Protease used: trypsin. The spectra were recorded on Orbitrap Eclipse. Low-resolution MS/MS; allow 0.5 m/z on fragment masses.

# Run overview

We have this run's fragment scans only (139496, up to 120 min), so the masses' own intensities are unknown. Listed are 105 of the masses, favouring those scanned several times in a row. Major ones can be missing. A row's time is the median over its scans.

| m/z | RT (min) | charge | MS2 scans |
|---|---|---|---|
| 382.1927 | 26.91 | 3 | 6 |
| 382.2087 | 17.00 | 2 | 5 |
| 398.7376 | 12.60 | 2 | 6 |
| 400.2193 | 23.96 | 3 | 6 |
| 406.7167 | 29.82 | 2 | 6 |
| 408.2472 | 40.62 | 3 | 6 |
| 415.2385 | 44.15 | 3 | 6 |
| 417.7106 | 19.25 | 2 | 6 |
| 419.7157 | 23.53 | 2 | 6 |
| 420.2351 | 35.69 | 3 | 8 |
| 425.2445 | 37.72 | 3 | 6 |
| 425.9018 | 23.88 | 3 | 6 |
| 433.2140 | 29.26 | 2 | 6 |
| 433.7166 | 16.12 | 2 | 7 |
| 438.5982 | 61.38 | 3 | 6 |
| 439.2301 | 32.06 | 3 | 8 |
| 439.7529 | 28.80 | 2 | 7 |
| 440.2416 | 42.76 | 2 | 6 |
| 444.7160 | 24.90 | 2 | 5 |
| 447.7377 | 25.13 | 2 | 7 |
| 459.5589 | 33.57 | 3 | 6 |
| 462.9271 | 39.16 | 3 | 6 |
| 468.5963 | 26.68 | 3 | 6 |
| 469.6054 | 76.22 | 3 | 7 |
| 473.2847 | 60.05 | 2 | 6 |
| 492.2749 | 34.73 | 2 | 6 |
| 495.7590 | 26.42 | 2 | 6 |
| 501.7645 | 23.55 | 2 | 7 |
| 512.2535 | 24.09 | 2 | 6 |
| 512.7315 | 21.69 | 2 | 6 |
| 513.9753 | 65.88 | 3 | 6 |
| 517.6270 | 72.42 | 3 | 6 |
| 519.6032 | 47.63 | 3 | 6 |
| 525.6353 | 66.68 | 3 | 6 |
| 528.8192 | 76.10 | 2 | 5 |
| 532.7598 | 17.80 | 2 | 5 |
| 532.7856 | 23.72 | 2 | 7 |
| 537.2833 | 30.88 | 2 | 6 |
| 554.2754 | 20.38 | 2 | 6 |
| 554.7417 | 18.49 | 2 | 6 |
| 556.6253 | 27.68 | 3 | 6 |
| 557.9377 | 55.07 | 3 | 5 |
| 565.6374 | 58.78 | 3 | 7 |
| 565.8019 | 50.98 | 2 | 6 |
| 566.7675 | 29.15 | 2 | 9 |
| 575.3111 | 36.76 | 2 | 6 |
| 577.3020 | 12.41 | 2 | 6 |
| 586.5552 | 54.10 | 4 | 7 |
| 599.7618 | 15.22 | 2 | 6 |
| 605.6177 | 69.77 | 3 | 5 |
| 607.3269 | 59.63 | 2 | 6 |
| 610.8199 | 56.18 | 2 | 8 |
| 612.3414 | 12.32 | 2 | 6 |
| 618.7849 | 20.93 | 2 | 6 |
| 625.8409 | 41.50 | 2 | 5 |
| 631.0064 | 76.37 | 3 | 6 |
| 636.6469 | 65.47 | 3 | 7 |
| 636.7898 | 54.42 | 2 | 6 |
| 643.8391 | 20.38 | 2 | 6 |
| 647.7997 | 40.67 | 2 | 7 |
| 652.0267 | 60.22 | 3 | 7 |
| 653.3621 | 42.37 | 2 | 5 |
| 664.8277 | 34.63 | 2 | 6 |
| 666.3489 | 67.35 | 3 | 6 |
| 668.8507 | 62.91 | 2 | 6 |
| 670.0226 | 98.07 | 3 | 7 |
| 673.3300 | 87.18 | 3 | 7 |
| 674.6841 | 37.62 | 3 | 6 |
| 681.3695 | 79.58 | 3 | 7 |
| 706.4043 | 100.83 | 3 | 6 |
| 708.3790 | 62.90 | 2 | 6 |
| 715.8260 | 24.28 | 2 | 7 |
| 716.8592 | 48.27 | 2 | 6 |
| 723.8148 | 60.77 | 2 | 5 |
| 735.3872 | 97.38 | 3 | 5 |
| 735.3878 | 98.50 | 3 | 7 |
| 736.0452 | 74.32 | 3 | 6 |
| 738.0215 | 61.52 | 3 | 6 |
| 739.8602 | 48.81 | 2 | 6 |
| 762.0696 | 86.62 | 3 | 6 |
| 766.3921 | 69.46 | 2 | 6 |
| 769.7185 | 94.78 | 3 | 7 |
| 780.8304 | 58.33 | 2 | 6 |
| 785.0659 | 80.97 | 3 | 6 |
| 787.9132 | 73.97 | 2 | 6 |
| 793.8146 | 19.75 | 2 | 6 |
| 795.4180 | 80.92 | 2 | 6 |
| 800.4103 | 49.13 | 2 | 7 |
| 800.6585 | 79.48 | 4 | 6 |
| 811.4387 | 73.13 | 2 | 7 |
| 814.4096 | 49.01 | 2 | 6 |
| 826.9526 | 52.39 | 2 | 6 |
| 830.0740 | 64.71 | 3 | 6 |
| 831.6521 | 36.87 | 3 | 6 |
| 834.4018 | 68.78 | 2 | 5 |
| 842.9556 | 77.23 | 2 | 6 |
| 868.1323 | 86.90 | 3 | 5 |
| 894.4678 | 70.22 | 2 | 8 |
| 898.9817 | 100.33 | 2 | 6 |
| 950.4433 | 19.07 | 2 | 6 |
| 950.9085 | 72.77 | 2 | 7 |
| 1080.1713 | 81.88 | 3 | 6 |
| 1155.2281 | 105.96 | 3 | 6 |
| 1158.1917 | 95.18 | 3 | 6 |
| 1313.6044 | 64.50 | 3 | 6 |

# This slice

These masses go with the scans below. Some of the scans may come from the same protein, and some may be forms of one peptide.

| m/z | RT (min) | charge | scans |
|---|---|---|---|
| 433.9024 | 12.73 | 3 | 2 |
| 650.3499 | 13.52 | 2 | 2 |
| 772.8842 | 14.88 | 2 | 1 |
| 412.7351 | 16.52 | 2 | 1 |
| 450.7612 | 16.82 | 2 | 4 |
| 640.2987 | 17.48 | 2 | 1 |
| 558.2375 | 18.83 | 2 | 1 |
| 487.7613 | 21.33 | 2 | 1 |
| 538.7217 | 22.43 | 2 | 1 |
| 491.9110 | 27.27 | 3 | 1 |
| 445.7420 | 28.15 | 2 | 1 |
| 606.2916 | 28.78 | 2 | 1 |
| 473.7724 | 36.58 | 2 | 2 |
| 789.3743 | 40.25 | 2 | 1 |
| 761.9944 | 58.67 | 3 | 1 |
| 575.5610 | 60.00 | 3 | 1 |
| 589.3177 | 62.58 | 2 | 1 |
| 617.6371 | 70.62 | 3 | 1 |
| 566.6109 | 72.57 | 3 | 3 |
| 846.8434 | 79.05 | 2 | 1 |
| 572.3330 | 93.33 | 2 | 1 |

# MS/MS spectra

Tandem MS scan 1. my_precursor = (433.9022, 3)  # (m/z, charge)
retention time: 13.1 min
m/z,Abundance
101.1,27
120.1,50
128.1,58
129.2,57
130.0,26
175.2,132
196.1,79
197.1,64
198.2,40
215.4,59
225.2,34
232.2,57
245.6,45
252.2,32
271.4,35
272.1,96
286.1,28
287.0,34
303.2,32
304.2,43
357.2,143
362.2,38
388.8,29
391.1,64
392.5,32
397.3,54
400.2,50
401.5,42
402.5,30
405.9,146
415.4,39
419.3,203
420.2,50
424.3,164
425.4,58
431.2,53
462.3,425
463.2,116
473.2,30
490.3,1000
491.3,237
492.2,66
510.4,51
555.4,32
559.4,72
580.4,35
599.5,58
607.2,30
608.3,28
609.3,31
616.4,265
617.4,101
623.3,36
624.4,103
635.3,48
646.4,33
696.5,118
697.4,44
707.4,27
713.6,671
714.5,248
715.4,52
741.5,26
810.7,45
Interpretation: RDFAPPGQQKR (high)
Identified fragments: 120.1 is F immonium; 175.2 is y1+; 272.1 is b2+; 303.2 is y2+; 357.2 is y6++; 405.9 is y7++; 419.3 is b3+; 420.2 is b3+ 13C; 462.3 is a4+; 473.2 is b4-NH3+; 490.3 is b4+; 491.3 is b4+ 13C; 559.4 is y4+; 616.4 is y5+; 617.4 is y5+ 13C; 696.5 is y6-NH3+; 697.4 is y6-NH3+ 13C; 713.6 is y6+; 714.5 is y6+ 13C; 741.5 is b7+

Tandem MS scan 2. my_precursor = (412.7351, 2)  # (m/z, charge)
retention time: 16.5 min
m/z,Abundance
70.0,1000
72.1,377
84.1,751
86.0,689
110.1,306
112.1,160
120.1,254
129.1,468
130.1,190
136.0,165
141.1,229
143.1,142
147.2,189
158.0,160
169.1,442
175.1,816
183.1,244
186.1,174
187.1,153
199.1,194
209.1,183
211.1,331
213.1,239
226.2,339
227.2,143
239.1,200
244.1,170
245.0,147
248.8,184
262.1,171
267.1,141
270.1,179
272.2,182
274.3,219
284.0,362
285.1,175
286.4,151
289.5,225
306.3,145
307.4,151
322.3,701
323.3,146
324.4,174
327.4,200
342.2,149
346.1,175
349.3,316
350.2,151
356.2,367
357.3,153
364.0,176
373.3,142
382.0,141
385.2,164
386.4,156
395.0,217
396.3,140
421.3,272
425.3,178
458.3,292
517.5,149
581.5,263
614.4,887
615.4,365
Interpretation: PLPPASSR (medium)
Identified fragments: 86.0 is L/I immonium; 175.1 is y1+; 183.1 is a2+; 211.1 is b2+; 262.1 is y2+; 349.3 is y3+; 458.3 is b5-H2O+; 517.5 is y5+; 614.4 is y6+; 615.4 is y6+ 13C

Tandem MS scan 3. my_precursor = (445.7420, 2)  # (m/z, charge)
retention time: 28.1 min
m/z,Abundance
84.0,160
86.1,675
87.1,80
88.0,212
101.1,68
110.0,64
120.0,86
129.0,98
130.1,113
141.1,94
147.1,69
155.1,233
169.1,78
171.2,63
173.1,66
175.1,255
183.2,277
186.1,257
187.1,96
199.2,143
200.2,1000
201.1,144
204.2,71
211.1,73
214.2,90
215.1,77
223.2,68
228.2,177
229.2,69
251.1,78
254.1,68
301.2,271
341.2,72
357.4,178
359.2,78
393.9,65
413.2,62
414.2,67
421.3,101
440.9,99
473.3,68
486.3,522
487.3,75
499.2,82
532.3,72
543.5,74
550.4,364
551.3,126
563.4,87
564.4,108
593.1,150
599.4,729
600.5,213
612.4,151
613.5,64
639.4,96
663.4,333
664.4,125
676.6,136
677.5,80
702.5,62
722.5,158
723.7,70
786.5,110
Interpretation: NLIEVM(ox)R (low)
Identified fragments: 86.1 is L/I immonium; 175.1 is y1+; 200.2 is a2+; 211.1 is b2-NH3+; 228.2 is b2+; 341.2 is b3+; 421.3 is y3+; 532.3 is y4-H2O+; 550.4 is y4+; 663.4 is y5+; 664.4 is y5+ 13C

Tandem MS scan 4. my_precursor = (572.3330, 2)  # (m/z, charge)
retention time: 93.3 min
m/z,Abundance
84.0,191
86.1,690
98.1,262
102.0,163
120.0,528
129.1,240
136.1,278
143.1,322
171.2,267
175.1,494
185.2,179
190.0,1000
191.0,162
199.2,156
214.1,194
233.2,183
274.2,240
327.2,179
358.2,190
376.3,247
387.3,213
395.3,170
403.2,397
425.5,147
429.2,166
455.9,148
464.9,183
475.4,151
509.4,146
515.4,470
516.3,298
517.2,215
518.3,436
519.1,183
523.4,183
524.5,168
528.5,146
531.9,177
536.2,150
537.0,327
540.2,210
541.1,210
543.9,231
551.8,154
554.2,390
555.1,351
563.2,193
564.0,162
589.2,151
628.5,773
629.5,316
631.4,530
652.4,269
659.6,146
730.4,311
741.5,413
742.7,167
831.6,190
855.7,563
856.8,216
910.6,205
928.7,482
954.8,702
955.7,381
Interpretation: (ac)-M(ox)VNLLQIVR (high)
Identified fragments: 86.1 is L/I immonium; 175.1 is y1+; 190.0 is b1+; 274.2 is y2+; 387.3 is y3+; 403.2 is b3+; 515.4 is y4+; 628.5 is y5+; 629.5 is y5+ 13C; 741.5 is y6+; 742.7 is y6+ 13C; 855.7 is y7+; 856.8 is y7+ 13C; 954.8 is y8+; 955.7 is y8+ 13C

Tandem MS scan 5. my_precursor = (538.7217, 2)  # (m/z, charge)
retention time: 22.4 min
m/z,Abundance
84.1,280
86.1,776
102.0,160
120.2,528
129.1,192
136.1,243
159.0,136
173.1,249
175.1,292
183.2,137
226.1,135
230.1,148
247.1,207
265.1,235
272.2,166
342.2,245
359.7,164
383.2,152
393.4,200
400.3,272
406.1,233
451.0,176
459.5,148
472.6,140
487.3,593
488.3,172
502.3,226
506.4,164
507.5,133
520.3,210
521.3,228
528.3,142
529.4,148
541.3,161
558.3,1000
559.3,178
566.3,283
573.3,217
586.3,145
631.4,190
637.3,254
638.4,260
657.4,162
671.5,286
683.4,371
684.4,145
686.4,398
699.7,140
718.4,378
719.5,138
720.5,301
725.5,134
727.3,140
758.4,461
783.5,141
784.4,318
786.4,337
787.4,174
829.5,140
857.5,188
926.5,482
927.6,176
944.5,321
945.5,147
Interpretation: EYFADM(ox)ER (medium)
Identified fragments: 102.0 is a1+; 120.2 is F immonium; 136.1 is Y immonium; 175.1 is y1+; 265.1 is a2+; 451.0 is y3+; 566.3 is y4+; 637.3 is y5+; 784.4 is y6+

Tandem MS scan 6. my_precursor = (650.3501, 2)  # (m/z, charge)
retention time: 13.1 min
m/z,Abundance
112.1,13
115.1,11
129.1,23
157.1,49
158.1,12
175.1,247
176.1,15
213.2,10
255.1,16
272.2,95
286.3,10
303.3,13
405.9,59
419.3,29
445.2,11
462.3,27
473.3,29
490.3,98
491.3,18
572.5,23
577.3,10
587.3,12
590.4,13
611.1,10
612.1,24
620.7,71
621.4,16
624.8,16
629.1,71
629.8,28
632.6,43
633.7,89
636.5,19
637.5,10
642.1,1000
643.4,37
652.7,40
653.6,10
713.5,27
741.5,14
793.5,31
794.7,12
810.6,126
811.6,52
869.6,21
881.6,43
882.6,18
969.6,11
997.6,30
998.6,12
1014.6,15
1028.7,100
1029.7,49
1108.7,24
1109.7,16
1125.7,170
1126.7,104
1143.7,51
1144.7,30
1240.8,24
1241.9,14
Same neutral mass as scan 1, in a different charge state and at about the same time. The peaks in common include scan 1's b2+, b3+, b4+, b7+, y1+, y2+, y6+ and y7++.
Interpretation: RDFAPPGQQKR (high)
Identified fragments: 129.1 is a1+; 157.1 is y1-H2O+; 175.1 is y1+; 272.2 is b2+; 303.3 is y2+; 405.9 is y7++; 419.3 is b3+; 462.3 is a4+; 473.3 is b4-NH3+; 490.3 is b4+; 491.3 is b4+ 13C; 572.5 is y10++; 713.5 is y6+; 741.5 is b7+; 793.5 is y7-NH3+; 810.6 is y7+; 811.6 is y7+ 13C; 869.6 is b8+; 881.6 is y8+; 882.6 is y8+ 13C; 997.6 is b9+; 998.6 is b9+ 13C; 1028.7 is y9+; 1029.7 is y9+ 13C; 1108.7 is b10-NH3+; 1109.7 is b10-NH3+ 13C; 1125.7 is b10+; 1126.7 is b10+ 13C; 1143.7 is y10+; 1144.7 is y10+ 13C

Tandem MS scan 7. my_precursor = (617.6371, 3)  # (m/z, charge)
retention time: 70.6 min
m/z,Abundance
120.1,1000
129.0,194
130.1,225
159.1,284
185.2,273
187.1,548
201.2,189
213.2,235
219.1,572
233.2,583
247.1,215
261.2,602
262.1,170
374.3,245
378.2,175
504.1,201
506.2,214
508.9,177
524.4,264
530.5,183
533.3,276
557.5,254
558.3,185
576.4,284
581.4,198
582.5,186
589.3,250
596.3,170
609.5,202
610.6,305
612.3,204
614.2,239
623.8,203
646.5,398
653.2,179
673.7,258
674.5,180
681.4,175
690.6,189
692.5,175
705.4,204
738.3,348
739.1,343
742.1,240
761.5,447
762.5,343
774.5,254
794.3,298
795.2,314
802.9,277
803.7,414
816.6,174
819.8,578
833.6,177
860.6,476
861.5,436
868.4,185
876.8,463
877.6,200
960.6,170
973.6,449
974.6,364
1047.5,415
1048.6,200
Interpretation: VFEEDALSWEDKLNR (fairly high)
Identified fragments: 120.1 is F immonium; 159.1 is W immonium; 219.1 is a2+; 247.1 is b2+; 524.4 is y8++; 530.5 is y4+ or b9-H2O++; 738.3 is y12++; 774.5 is y6+; 802.9 is y13++; 876.8 is y14++; 960.6 is y7+; 1047.5 is y8+; 1048.6 is y8+ 13C

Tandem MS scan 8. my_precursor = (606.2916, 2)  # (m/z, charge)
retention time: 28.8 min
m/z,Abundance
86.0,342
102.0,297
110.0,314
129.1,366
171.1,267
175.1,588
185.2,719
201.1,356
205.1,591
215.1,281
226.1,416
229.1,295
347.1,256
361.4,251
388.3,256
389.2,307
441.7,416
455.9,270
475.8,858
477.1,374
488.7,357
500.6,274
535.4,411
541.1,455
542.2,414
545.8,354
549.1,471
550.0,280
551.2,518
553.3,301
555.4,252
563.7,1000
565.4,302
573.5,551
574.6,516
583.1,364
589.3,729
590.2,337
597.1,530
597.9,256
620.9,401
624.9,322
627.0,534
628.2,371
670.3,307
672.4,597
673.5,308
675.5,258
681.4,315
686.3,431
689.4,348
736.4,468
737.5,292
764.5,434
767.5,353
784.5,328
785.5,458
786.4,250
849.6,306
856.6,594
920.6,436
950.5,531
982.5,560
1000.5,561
Interpretation: M(ox)GSALM(ox)IETAR (high)
Identified fragments: 86.0 is L/I immonium; 175.1 is y1+; 205.1 is b2+; 229.1 is y2-NH3+; 347.1 is y3+; 589.3 is y5+; 590.2 is y5+ 13C; 597.1 is precursor-H2O++; 736.4 is y6+; 737.5 is y6+ 13C; 849.6 is y7+; 920.6 is y8+

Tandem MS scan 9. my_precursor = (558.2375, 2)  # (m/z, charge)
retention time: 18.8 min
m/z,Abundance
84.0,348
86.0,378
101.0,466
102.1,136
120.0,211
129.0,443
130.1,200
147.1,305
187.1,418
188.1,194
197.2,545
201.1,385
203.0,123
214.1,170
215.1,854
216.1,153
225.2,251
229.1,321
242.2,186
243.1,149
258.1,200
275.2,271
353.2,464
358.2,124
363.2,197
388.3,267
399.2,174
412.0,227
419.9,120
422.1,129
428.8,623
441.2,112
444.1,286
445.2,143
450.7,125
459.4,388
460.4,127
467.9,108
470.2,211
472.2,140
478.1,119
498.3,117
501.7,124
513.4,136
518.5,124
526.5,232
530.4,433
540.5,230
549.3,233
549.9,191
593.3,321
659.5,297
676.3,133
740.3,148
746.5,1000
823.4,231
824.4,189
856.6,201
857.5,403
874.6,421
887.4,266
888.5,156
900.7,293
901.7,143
Interpretation: VEFM(ox)DDTSR (medium)
Identified fragments: 120.0 is F immonium; 201.1 is a2+; 229.1 is b2+; 358.2 is b3-H2O+; 363.2 is y3+; 478.1 is y4+; 549.3 is precursor-H2O++; 593.3 is y5+; 740.3 is y6+; 887.4 is y7+; 888.5 is y7+ 13C

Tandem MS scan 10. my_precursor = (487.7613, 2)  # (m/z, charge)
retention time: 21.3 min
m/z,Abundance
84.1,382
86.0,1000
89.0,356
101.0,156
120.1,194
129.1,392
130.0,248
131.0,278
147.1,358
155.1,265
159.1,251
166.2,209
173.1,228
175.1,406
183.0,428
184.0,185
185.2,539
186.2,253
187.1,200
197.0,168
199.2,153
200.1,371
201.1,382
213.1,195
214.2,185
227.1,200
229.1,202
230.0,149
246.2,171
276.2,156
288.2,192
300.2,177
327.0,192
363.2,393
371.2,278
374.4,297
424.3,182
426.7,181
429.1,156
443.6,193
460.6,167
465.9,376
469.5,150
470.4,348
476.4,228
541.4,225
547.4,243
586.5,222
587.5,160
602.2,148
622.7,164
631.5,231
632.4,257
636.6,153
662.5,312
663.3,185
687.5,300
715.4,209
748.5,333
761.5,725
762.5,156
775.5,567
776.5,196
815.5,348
Interpretation: AQLDAISEK (high)
Identified fragments: 86.0 is L/I immonium; 129.1 is y1-H2O+; 147.1 is y1+; 183.0 is b2-NH3+; 200.1 is b2+; 276.2 is y2+; 363.2 is y3+; 476.4 is y4+; 547.4 is y5+; 662.5 is y6+; 775.5 is y7+; 776.5 is y7+ 13C

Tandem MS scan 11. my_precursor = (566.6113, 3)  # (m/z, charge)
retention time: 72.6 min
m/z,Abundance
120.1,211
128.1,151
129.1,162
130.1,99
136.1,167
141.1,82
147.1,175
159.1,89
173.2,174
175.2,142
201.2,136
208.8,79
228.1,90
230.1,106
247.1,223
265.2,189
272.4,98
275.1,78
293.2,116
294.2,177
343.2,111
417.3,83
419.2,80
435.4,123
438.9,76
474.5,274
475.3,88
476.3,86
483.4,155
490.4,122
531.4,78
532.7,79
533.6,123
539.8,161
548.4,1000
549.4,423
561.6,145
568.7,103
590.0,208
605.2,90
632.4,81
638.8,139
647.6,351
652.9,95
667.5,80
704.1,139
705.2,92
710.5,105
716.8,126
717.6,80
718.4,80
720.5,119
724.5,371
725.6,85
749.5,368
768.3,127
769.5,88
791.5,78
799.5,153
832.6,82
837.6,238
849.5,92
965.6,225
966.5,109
Interpretation: VTGM(ox)DFFNHAAPVFK isolated at M+1 (fairly high)
Source protein: Dense granule protein GRA12 (GRA12, S8GHD8)
Identified fragments: 120.1 is F immonium; 129.1 is y1-H2O+; 147.1 is y1+; 173.2 is a2+; 201.2 is b2+; 230.1 is a3+; 294.2 is y2+; 490.4 is y4+; 533.6 is b9++ or y14+++; 561.6 is y5+; 568.7 is b10++; 632.4 is y6+; 652.9 is b12++; 667.5 is b6+; 720.5 is y12++; 799.5 is y14++

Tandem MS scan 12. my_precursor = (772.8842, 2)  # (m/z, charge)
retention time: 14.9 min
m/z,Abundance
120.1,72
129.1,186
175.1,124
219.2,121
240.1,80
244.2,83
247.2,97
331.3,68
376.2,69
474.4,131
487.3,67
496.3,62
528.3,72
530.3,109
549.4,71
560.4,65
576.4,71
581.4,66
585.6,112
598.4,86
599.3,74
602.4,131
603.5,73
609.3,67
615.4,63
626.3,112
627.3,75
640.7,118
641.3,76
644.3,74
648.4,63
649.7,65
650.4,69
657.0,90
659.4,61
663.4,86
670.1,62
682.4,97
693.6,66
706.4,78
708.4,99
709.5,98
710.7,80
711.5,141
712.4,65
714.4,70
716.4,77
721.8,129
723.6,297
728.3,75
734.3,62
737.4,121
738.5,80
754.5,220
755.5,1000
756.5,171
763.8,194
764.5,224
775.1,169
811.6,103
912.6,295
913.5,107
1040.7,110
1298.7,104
Interpretation: VFEEKTESEKYR (high)
Identified fragments: 120.1 is F immonium; 175.1 is y1+; 219.2 is a2+; 247.2 is b2+; 376.2 is b3+; 487.3 is b4-H2O+; 576.4 is y9-H2O++; 585.6 is y9++; 615.4 is b5-H2O+; 682.4 is y5+; 706.4 is a6+; 714.4 is y11-H2O++; 716.4 is b6-H2O+; 723.6 is y11++; 734.3 is b6+; 811.6 is y6+; 912.6 is y7+; 913.5 is y7+ 13C; 1040.7 is y8+; 1298.7 is y10+

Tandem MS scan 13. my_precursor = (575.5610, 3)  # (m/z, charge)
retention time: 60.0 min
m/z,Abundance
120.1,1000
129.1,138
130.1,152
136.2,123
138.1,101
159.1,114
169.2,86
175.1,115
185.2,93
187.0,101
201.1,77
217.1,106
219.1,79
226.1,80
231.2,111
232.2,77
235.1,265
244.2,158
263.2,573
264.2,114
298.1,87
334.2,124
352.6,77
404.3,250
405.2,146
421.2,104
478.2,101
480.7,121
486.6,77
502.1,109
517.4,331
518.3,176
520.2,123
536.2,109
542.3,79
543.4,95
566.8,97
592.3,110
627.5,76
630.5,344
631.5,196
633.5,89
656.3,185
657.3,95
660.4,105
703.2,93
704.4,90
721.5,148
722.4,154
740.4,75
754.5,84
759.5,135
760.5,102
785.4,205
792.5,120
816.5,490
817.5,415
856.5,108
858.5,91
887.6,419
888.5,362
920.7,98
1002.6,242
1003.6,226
Interpretation: AM(ox)DSDWFAENYM(ox)GR (high)
Identified fragments: 120.1 is F immonium; 136.2 is Y immonium; 159.1 is W immonium; 175.1 is y1+; 201.1 is b2-H2O+; 219.1 is b2+; 334.2 is b3+; 421.2 is b4+; 536.2 is b5+; 542.3 is y4+; 592.3 is b10++; 656.3 is y5+; 657.3 is y5+ 13C; 722.4 is b6+; 785.4 is y6+; 856.5 is y7+

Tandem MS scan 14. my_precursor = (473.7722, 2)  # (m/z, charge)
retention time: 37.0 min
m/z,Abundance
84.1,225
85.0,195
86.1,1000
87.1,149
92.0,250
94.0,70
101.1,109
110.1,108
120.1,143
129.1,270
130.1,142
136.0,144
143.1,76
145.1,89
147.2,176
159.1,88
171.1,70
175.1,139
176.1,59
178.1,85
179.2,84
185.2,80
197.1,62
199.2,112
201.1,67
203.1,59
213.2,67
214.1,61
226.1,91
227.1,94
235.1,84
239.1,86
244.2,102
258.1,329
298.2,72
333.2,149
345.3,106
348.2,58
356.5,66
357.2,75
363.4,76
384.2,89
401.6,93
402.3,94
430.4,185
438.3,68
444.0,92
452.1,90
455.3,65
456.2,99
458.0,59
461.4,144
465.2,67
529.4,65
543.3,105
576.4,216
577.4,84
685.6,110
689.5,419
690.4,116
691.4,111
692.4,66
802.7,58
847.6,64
Interpretation: SGLLDKWK (fairly high)
Identified fragments: 86.1 is L/I immonium; 129.1 is y1-H2O+; 145.1 is b2+; 147.2 is y1+; 159.1 is W immonium; 258.1 is b3+; 333.2 is y2+; 345.3 is y5++; 430.4 is y7++; 461.4 is y3+; 576.4 is y4+; 577.4 is y4+ 13C; 689.5 is y5+; 690.4 is y5+ 13C; 802.7 is y6+

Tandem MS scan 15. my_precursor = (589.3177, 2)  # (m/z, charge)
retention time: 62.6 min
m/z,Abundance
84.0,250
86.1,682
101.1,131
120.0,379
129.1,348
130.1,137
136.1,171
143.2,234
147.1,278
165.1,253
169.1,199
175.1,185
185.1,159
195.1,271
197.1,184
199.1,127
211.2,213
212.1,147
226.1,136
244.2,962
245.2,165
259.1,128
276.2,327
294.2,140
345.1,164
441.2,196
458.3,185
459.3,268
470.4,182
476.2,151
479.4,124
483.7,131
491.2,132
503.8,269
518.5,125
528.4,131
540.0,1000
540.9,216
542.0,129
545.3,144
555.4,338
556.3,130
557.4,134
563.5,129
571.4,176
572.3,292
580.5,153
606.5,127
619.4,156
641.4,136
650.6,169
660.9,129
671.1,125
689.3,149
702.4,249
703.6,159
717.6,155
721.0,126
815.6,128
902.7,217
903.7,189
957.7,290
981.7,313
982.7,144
Interpretation: M(ox)QSIFPTIPK (fairly high)
Identified fragments: 86.1 is L/I immonium; 129.1 is y1-H2O+; 147.1 is y1+; 226.1 is y2-H2O+; 244.2 is y2+; 259.1 is b2-NH3+; 276.2 is b2+; 345.1 is b3-H2O+; 458.3 is y4+ or b4-H2O+; 459.3 is b4-NH3+; 476.2 is b4+; 555.4 is y5+; 556.3 is y5+ 13C; 580.5 is precursor-H2O++; 702.4 is y6+; 815.6 is y7+; 902.7 is y8+

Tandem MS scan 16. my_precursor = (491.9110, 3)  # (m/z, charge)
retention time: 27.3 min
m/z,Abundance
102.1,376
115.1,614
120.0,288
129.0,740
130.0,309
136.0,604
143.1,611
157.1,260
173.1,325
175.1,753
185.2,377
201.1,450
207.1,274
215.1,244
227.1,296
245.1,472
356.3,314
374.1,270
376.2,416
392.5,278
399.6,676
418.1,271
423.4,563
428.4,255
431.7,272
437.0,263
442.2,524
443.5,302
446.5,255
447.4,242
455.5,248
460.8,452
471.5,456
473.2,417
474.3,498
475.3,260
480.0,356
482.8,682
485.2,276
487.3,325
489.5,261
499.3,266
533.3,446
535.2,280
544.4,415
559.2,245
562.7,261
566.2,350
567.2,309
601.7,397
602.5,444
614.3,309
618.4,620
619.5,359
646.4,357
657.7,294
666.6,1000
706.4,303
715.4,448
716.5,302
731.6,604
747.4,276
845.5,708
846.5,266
Interpretation: AAEDELNIEAKDR (high)
Identified fragments: 115.1 is a2+; 143.1 is b2+; 157.1 is y1-H2O+; 175.1 is y1+; 418.1 is y3+; 423.4 is y7++; 480.0 is y8++; 489.5 is y4+; 544.4 is y9++; 618.4 is y5+; 666.6 is y11++; 731.6 is y6+; 845.5 is y7+; 846.5 is y7+ 13C

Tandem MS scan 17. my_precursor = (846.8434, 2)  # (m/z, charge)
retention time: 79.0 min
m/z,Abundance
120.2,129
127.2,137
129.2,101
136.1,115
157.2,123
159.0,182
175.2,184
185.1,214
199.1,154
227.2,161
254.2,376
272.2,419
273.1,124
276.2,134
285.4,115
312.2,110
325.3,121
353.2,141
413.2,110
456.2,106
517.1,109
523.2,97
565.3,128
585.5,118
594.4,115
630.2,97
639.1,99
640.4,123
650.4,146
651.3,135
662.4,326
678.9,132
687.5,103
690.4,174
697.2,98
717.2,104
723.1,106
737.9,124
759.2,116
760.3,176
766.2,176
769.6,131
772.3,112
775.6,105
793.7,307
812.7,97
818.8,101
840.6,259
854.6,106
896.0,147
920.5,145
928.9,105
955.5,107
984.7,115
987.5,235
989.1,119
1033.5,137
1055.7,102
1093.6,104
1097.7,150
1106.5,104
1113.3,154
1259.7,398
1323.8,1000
Interpretation: AMDSDWFAENYMGR (fairly high)
Identified fragments: 120.2 is F immonium; 136.1 is Y immonium; 157.2 is y1-H2O+; 159.0 is W immonium; 175.2 is y1+ or a2+; 185.1 is b2-H2O+; 640.4 is y5+; 769.6 is y6+; 840.6 is y7+; 987.5 is y8+

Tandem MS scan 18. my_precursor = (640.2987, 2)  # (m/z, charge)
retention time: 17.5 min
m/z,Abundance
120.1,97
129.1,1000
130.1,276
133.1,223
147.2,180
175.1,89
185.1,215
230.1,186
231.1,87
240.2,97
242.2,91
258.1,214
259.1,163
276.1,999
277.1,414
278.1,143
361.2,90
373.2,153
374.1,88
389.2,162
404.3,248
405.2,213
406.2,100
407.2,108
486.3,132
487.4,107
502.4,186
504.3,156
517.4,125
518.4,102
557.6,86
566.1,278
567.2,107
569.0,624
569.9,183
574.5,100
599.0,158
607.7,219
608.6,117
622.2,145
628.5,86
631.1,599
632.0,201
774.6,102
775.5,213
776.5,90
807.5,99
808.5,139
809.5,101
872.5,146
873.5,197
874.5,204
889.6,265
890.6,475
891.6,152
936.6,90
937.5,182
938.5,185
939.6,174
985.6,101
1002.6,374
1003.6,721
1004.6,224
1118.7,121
Interpretation: C(cam)DEILMEEIK (low)
Identified fragments: 129.1 is y1-H2O+; 133.1 is a1+; 147.2 is y1+; 242.2 is y2-H2O+; 258.1 is b2-H2O+; 276.1 is b2+; 389.2 is y3+; 873.5 is b7-H2O+; 1002.6 is b8-H2O+

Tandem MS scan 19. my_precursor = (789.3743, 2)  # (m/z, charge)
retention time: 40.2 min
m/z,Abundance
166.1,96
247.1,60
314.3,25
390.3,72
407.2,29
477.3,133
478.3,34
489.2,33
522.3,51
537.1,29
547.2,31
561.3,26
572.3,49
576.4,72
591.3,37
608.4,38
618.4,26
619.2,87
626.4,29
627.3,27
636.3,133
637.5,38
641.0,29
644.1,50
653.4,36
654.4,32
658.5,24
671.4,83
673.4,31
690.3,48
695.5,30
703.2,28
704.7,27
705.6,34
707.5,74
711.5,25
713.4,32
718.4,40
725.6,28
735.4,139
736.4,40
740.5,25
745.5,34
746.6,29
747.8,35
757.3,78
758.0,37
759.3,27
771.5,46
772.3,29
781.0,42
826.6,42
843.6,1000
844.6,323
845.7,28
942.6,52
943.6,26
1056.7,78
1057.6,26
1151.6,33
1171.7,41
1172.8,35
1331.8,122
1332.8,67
Interpretation: VM(ox)C(cam)DNVPGLVSSQR (high)
Identified fragments: 247.1 is b2+; 390.3 is y3+; 407.2 is b3+; 477.3 is y4+; 478.3 is y4+ 13C; 522.3 is b4+; 576.4 is y5+; 608.4 is a5+; 618.4 is b5-H2O+; 619.2 is b5-NH3+; 636.3 is b5+; 637.5 is b5+ 13C; 671.4 is y6-H2O+; 718.4 is b6-NH3+; 735.4 is b6+; 736.4 is b6+ 13C; 826.6 is y8-NH3+; 843.6 is y8+; 844.6 is y8+ 13C; 942.6 is y9+; 943.6 is y9+ 13C; 1056.7 is y10+; 1057.6 is y10+ 13C; 1331.8 is y12+; 1332.8 is y12+ 13C

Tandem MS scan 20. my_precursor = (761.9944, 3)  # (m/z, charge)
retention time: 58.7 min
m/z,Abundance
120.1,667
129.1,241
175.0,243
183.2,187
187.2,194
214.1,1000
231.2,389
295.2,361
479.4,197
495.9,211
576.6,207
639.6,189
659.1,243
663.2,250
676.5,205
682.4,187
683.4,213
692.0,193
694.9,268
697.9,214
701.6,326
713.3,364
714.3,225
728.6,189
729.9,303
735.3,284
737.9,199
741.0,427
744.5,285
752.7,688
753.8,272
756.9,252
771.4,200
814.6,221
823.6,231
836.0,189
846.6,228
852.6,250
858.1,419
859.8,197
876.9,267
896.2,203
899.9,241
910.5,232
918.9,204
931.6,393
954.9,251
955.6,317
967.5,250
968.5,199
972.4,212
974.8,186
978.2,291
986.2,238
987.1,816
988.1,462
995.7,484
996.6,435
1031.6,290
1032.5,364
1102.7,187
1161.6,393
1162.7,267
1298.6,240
Interpretation: FM(ox)QFSSLEHEGEYYM(ox)TPR (high)
Identified fragments: 120.1 is F immonium; 175.0 is y1+; 187.2 is y3++; 295.2 is b2+; 683.4 is y5+; 713.3 is y17+++; 744.5 is b6+; 814.6 is y13++; 846.6 is y6+; 858.1 is y14++; 931.6 is y15++; 995.7 is y16++; 1032.5 is y8+; 1161.6 is y9+; 1162.7 is y9+ 13C; 1298.6 is y10+

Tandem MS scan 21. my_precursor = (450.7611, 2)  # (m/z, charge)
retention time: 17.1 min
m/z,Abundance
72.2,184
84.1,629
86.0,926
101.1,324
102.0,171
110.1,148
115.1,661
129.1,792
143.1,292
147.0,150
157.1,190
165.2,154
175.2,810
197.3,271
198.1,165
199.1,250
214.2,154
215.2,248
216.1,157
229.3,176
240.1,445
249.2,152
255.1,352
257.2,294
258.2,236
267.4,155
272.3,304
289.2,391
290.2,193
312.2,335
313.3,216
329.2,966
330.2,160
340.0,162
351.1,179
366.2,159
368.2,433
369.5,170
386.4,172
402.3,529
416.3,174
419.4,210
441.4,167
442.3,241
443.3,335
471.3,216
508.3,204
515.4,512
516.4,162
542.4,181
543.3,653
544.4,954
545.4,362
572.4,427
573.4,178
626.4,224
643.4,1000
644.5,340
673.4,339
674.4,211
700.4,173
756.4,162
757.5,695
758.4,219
Interpretation: KEAAPEKK (medium)
Identified fragments: 101.1 is a1+; 129.1 is y1-H2O+; 147.0 is y1+; 240.1 is b2-H2O+; 257.2 is y2-H2O+; 312.2 is b3-NH3+; 329.2 is b3+; 572.4 is y5+; 573.4 is y5+ 13C; 626.4 is b6+; 643.4 is y6+; 644.5 is y6+ 13C

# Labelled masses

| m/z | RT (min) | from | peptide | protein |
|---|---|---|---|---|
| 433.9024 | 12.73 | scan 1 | RDFAPPGQQKR | - |
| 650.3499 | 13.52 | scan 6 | RDFAPPGQQKR | - |
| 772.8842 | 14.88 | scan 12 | VFEEKTESEKYR | - |
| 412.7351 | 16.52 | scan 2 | PLPPASSR (uncertain) | - |
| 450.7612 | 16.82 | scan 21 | KEAAPEKK (uncertain) | - |
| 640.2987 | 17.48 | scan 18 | C(cam)DEILMEEIK (uncertain) | - |
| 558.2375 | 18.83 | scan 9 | VEFM(ox)DDTSR (uncertain) | - |
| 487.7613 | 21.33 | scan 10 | AQLDAISEK | - |
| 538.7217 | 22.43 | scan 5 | EYFADM(ox)ER (uncertain) | - |
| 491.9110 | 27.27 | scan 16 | AAEDELNIEAKDR | - |
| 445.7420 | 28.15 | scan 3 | NLIEVM(ox)R (uncertain) | - |
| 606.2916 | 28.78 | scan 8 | M(ox)GSALM(ox)IETAR | - |
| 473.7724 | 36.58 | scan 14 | SGLLDKWK | - |
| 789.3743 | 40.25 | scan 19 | VM(ox)C(cam)DNVPGLVSSQR | - |
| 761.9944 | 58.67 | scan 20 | FM(ox)QFSSLEHEGEYYM(ox)TPR | - |
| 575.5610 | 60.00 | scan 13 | AM(ox)DSDWFAENYM(ox)GR | - |
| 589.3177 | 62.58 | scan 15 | M(ox)QSIFPTIPK | - |
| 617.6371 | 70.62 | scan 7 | VFEEDALSWEDKLNR | - |
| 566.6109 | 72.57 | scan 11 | VTGM(ox)DFFNHAAPVFK isolated at M+1 | GRA12 |
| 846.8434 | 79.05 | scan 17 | AMDSDWFAENYMGR | - |
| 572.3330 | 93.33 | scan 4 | (ac)-M(ox)VNLLQIVR | - |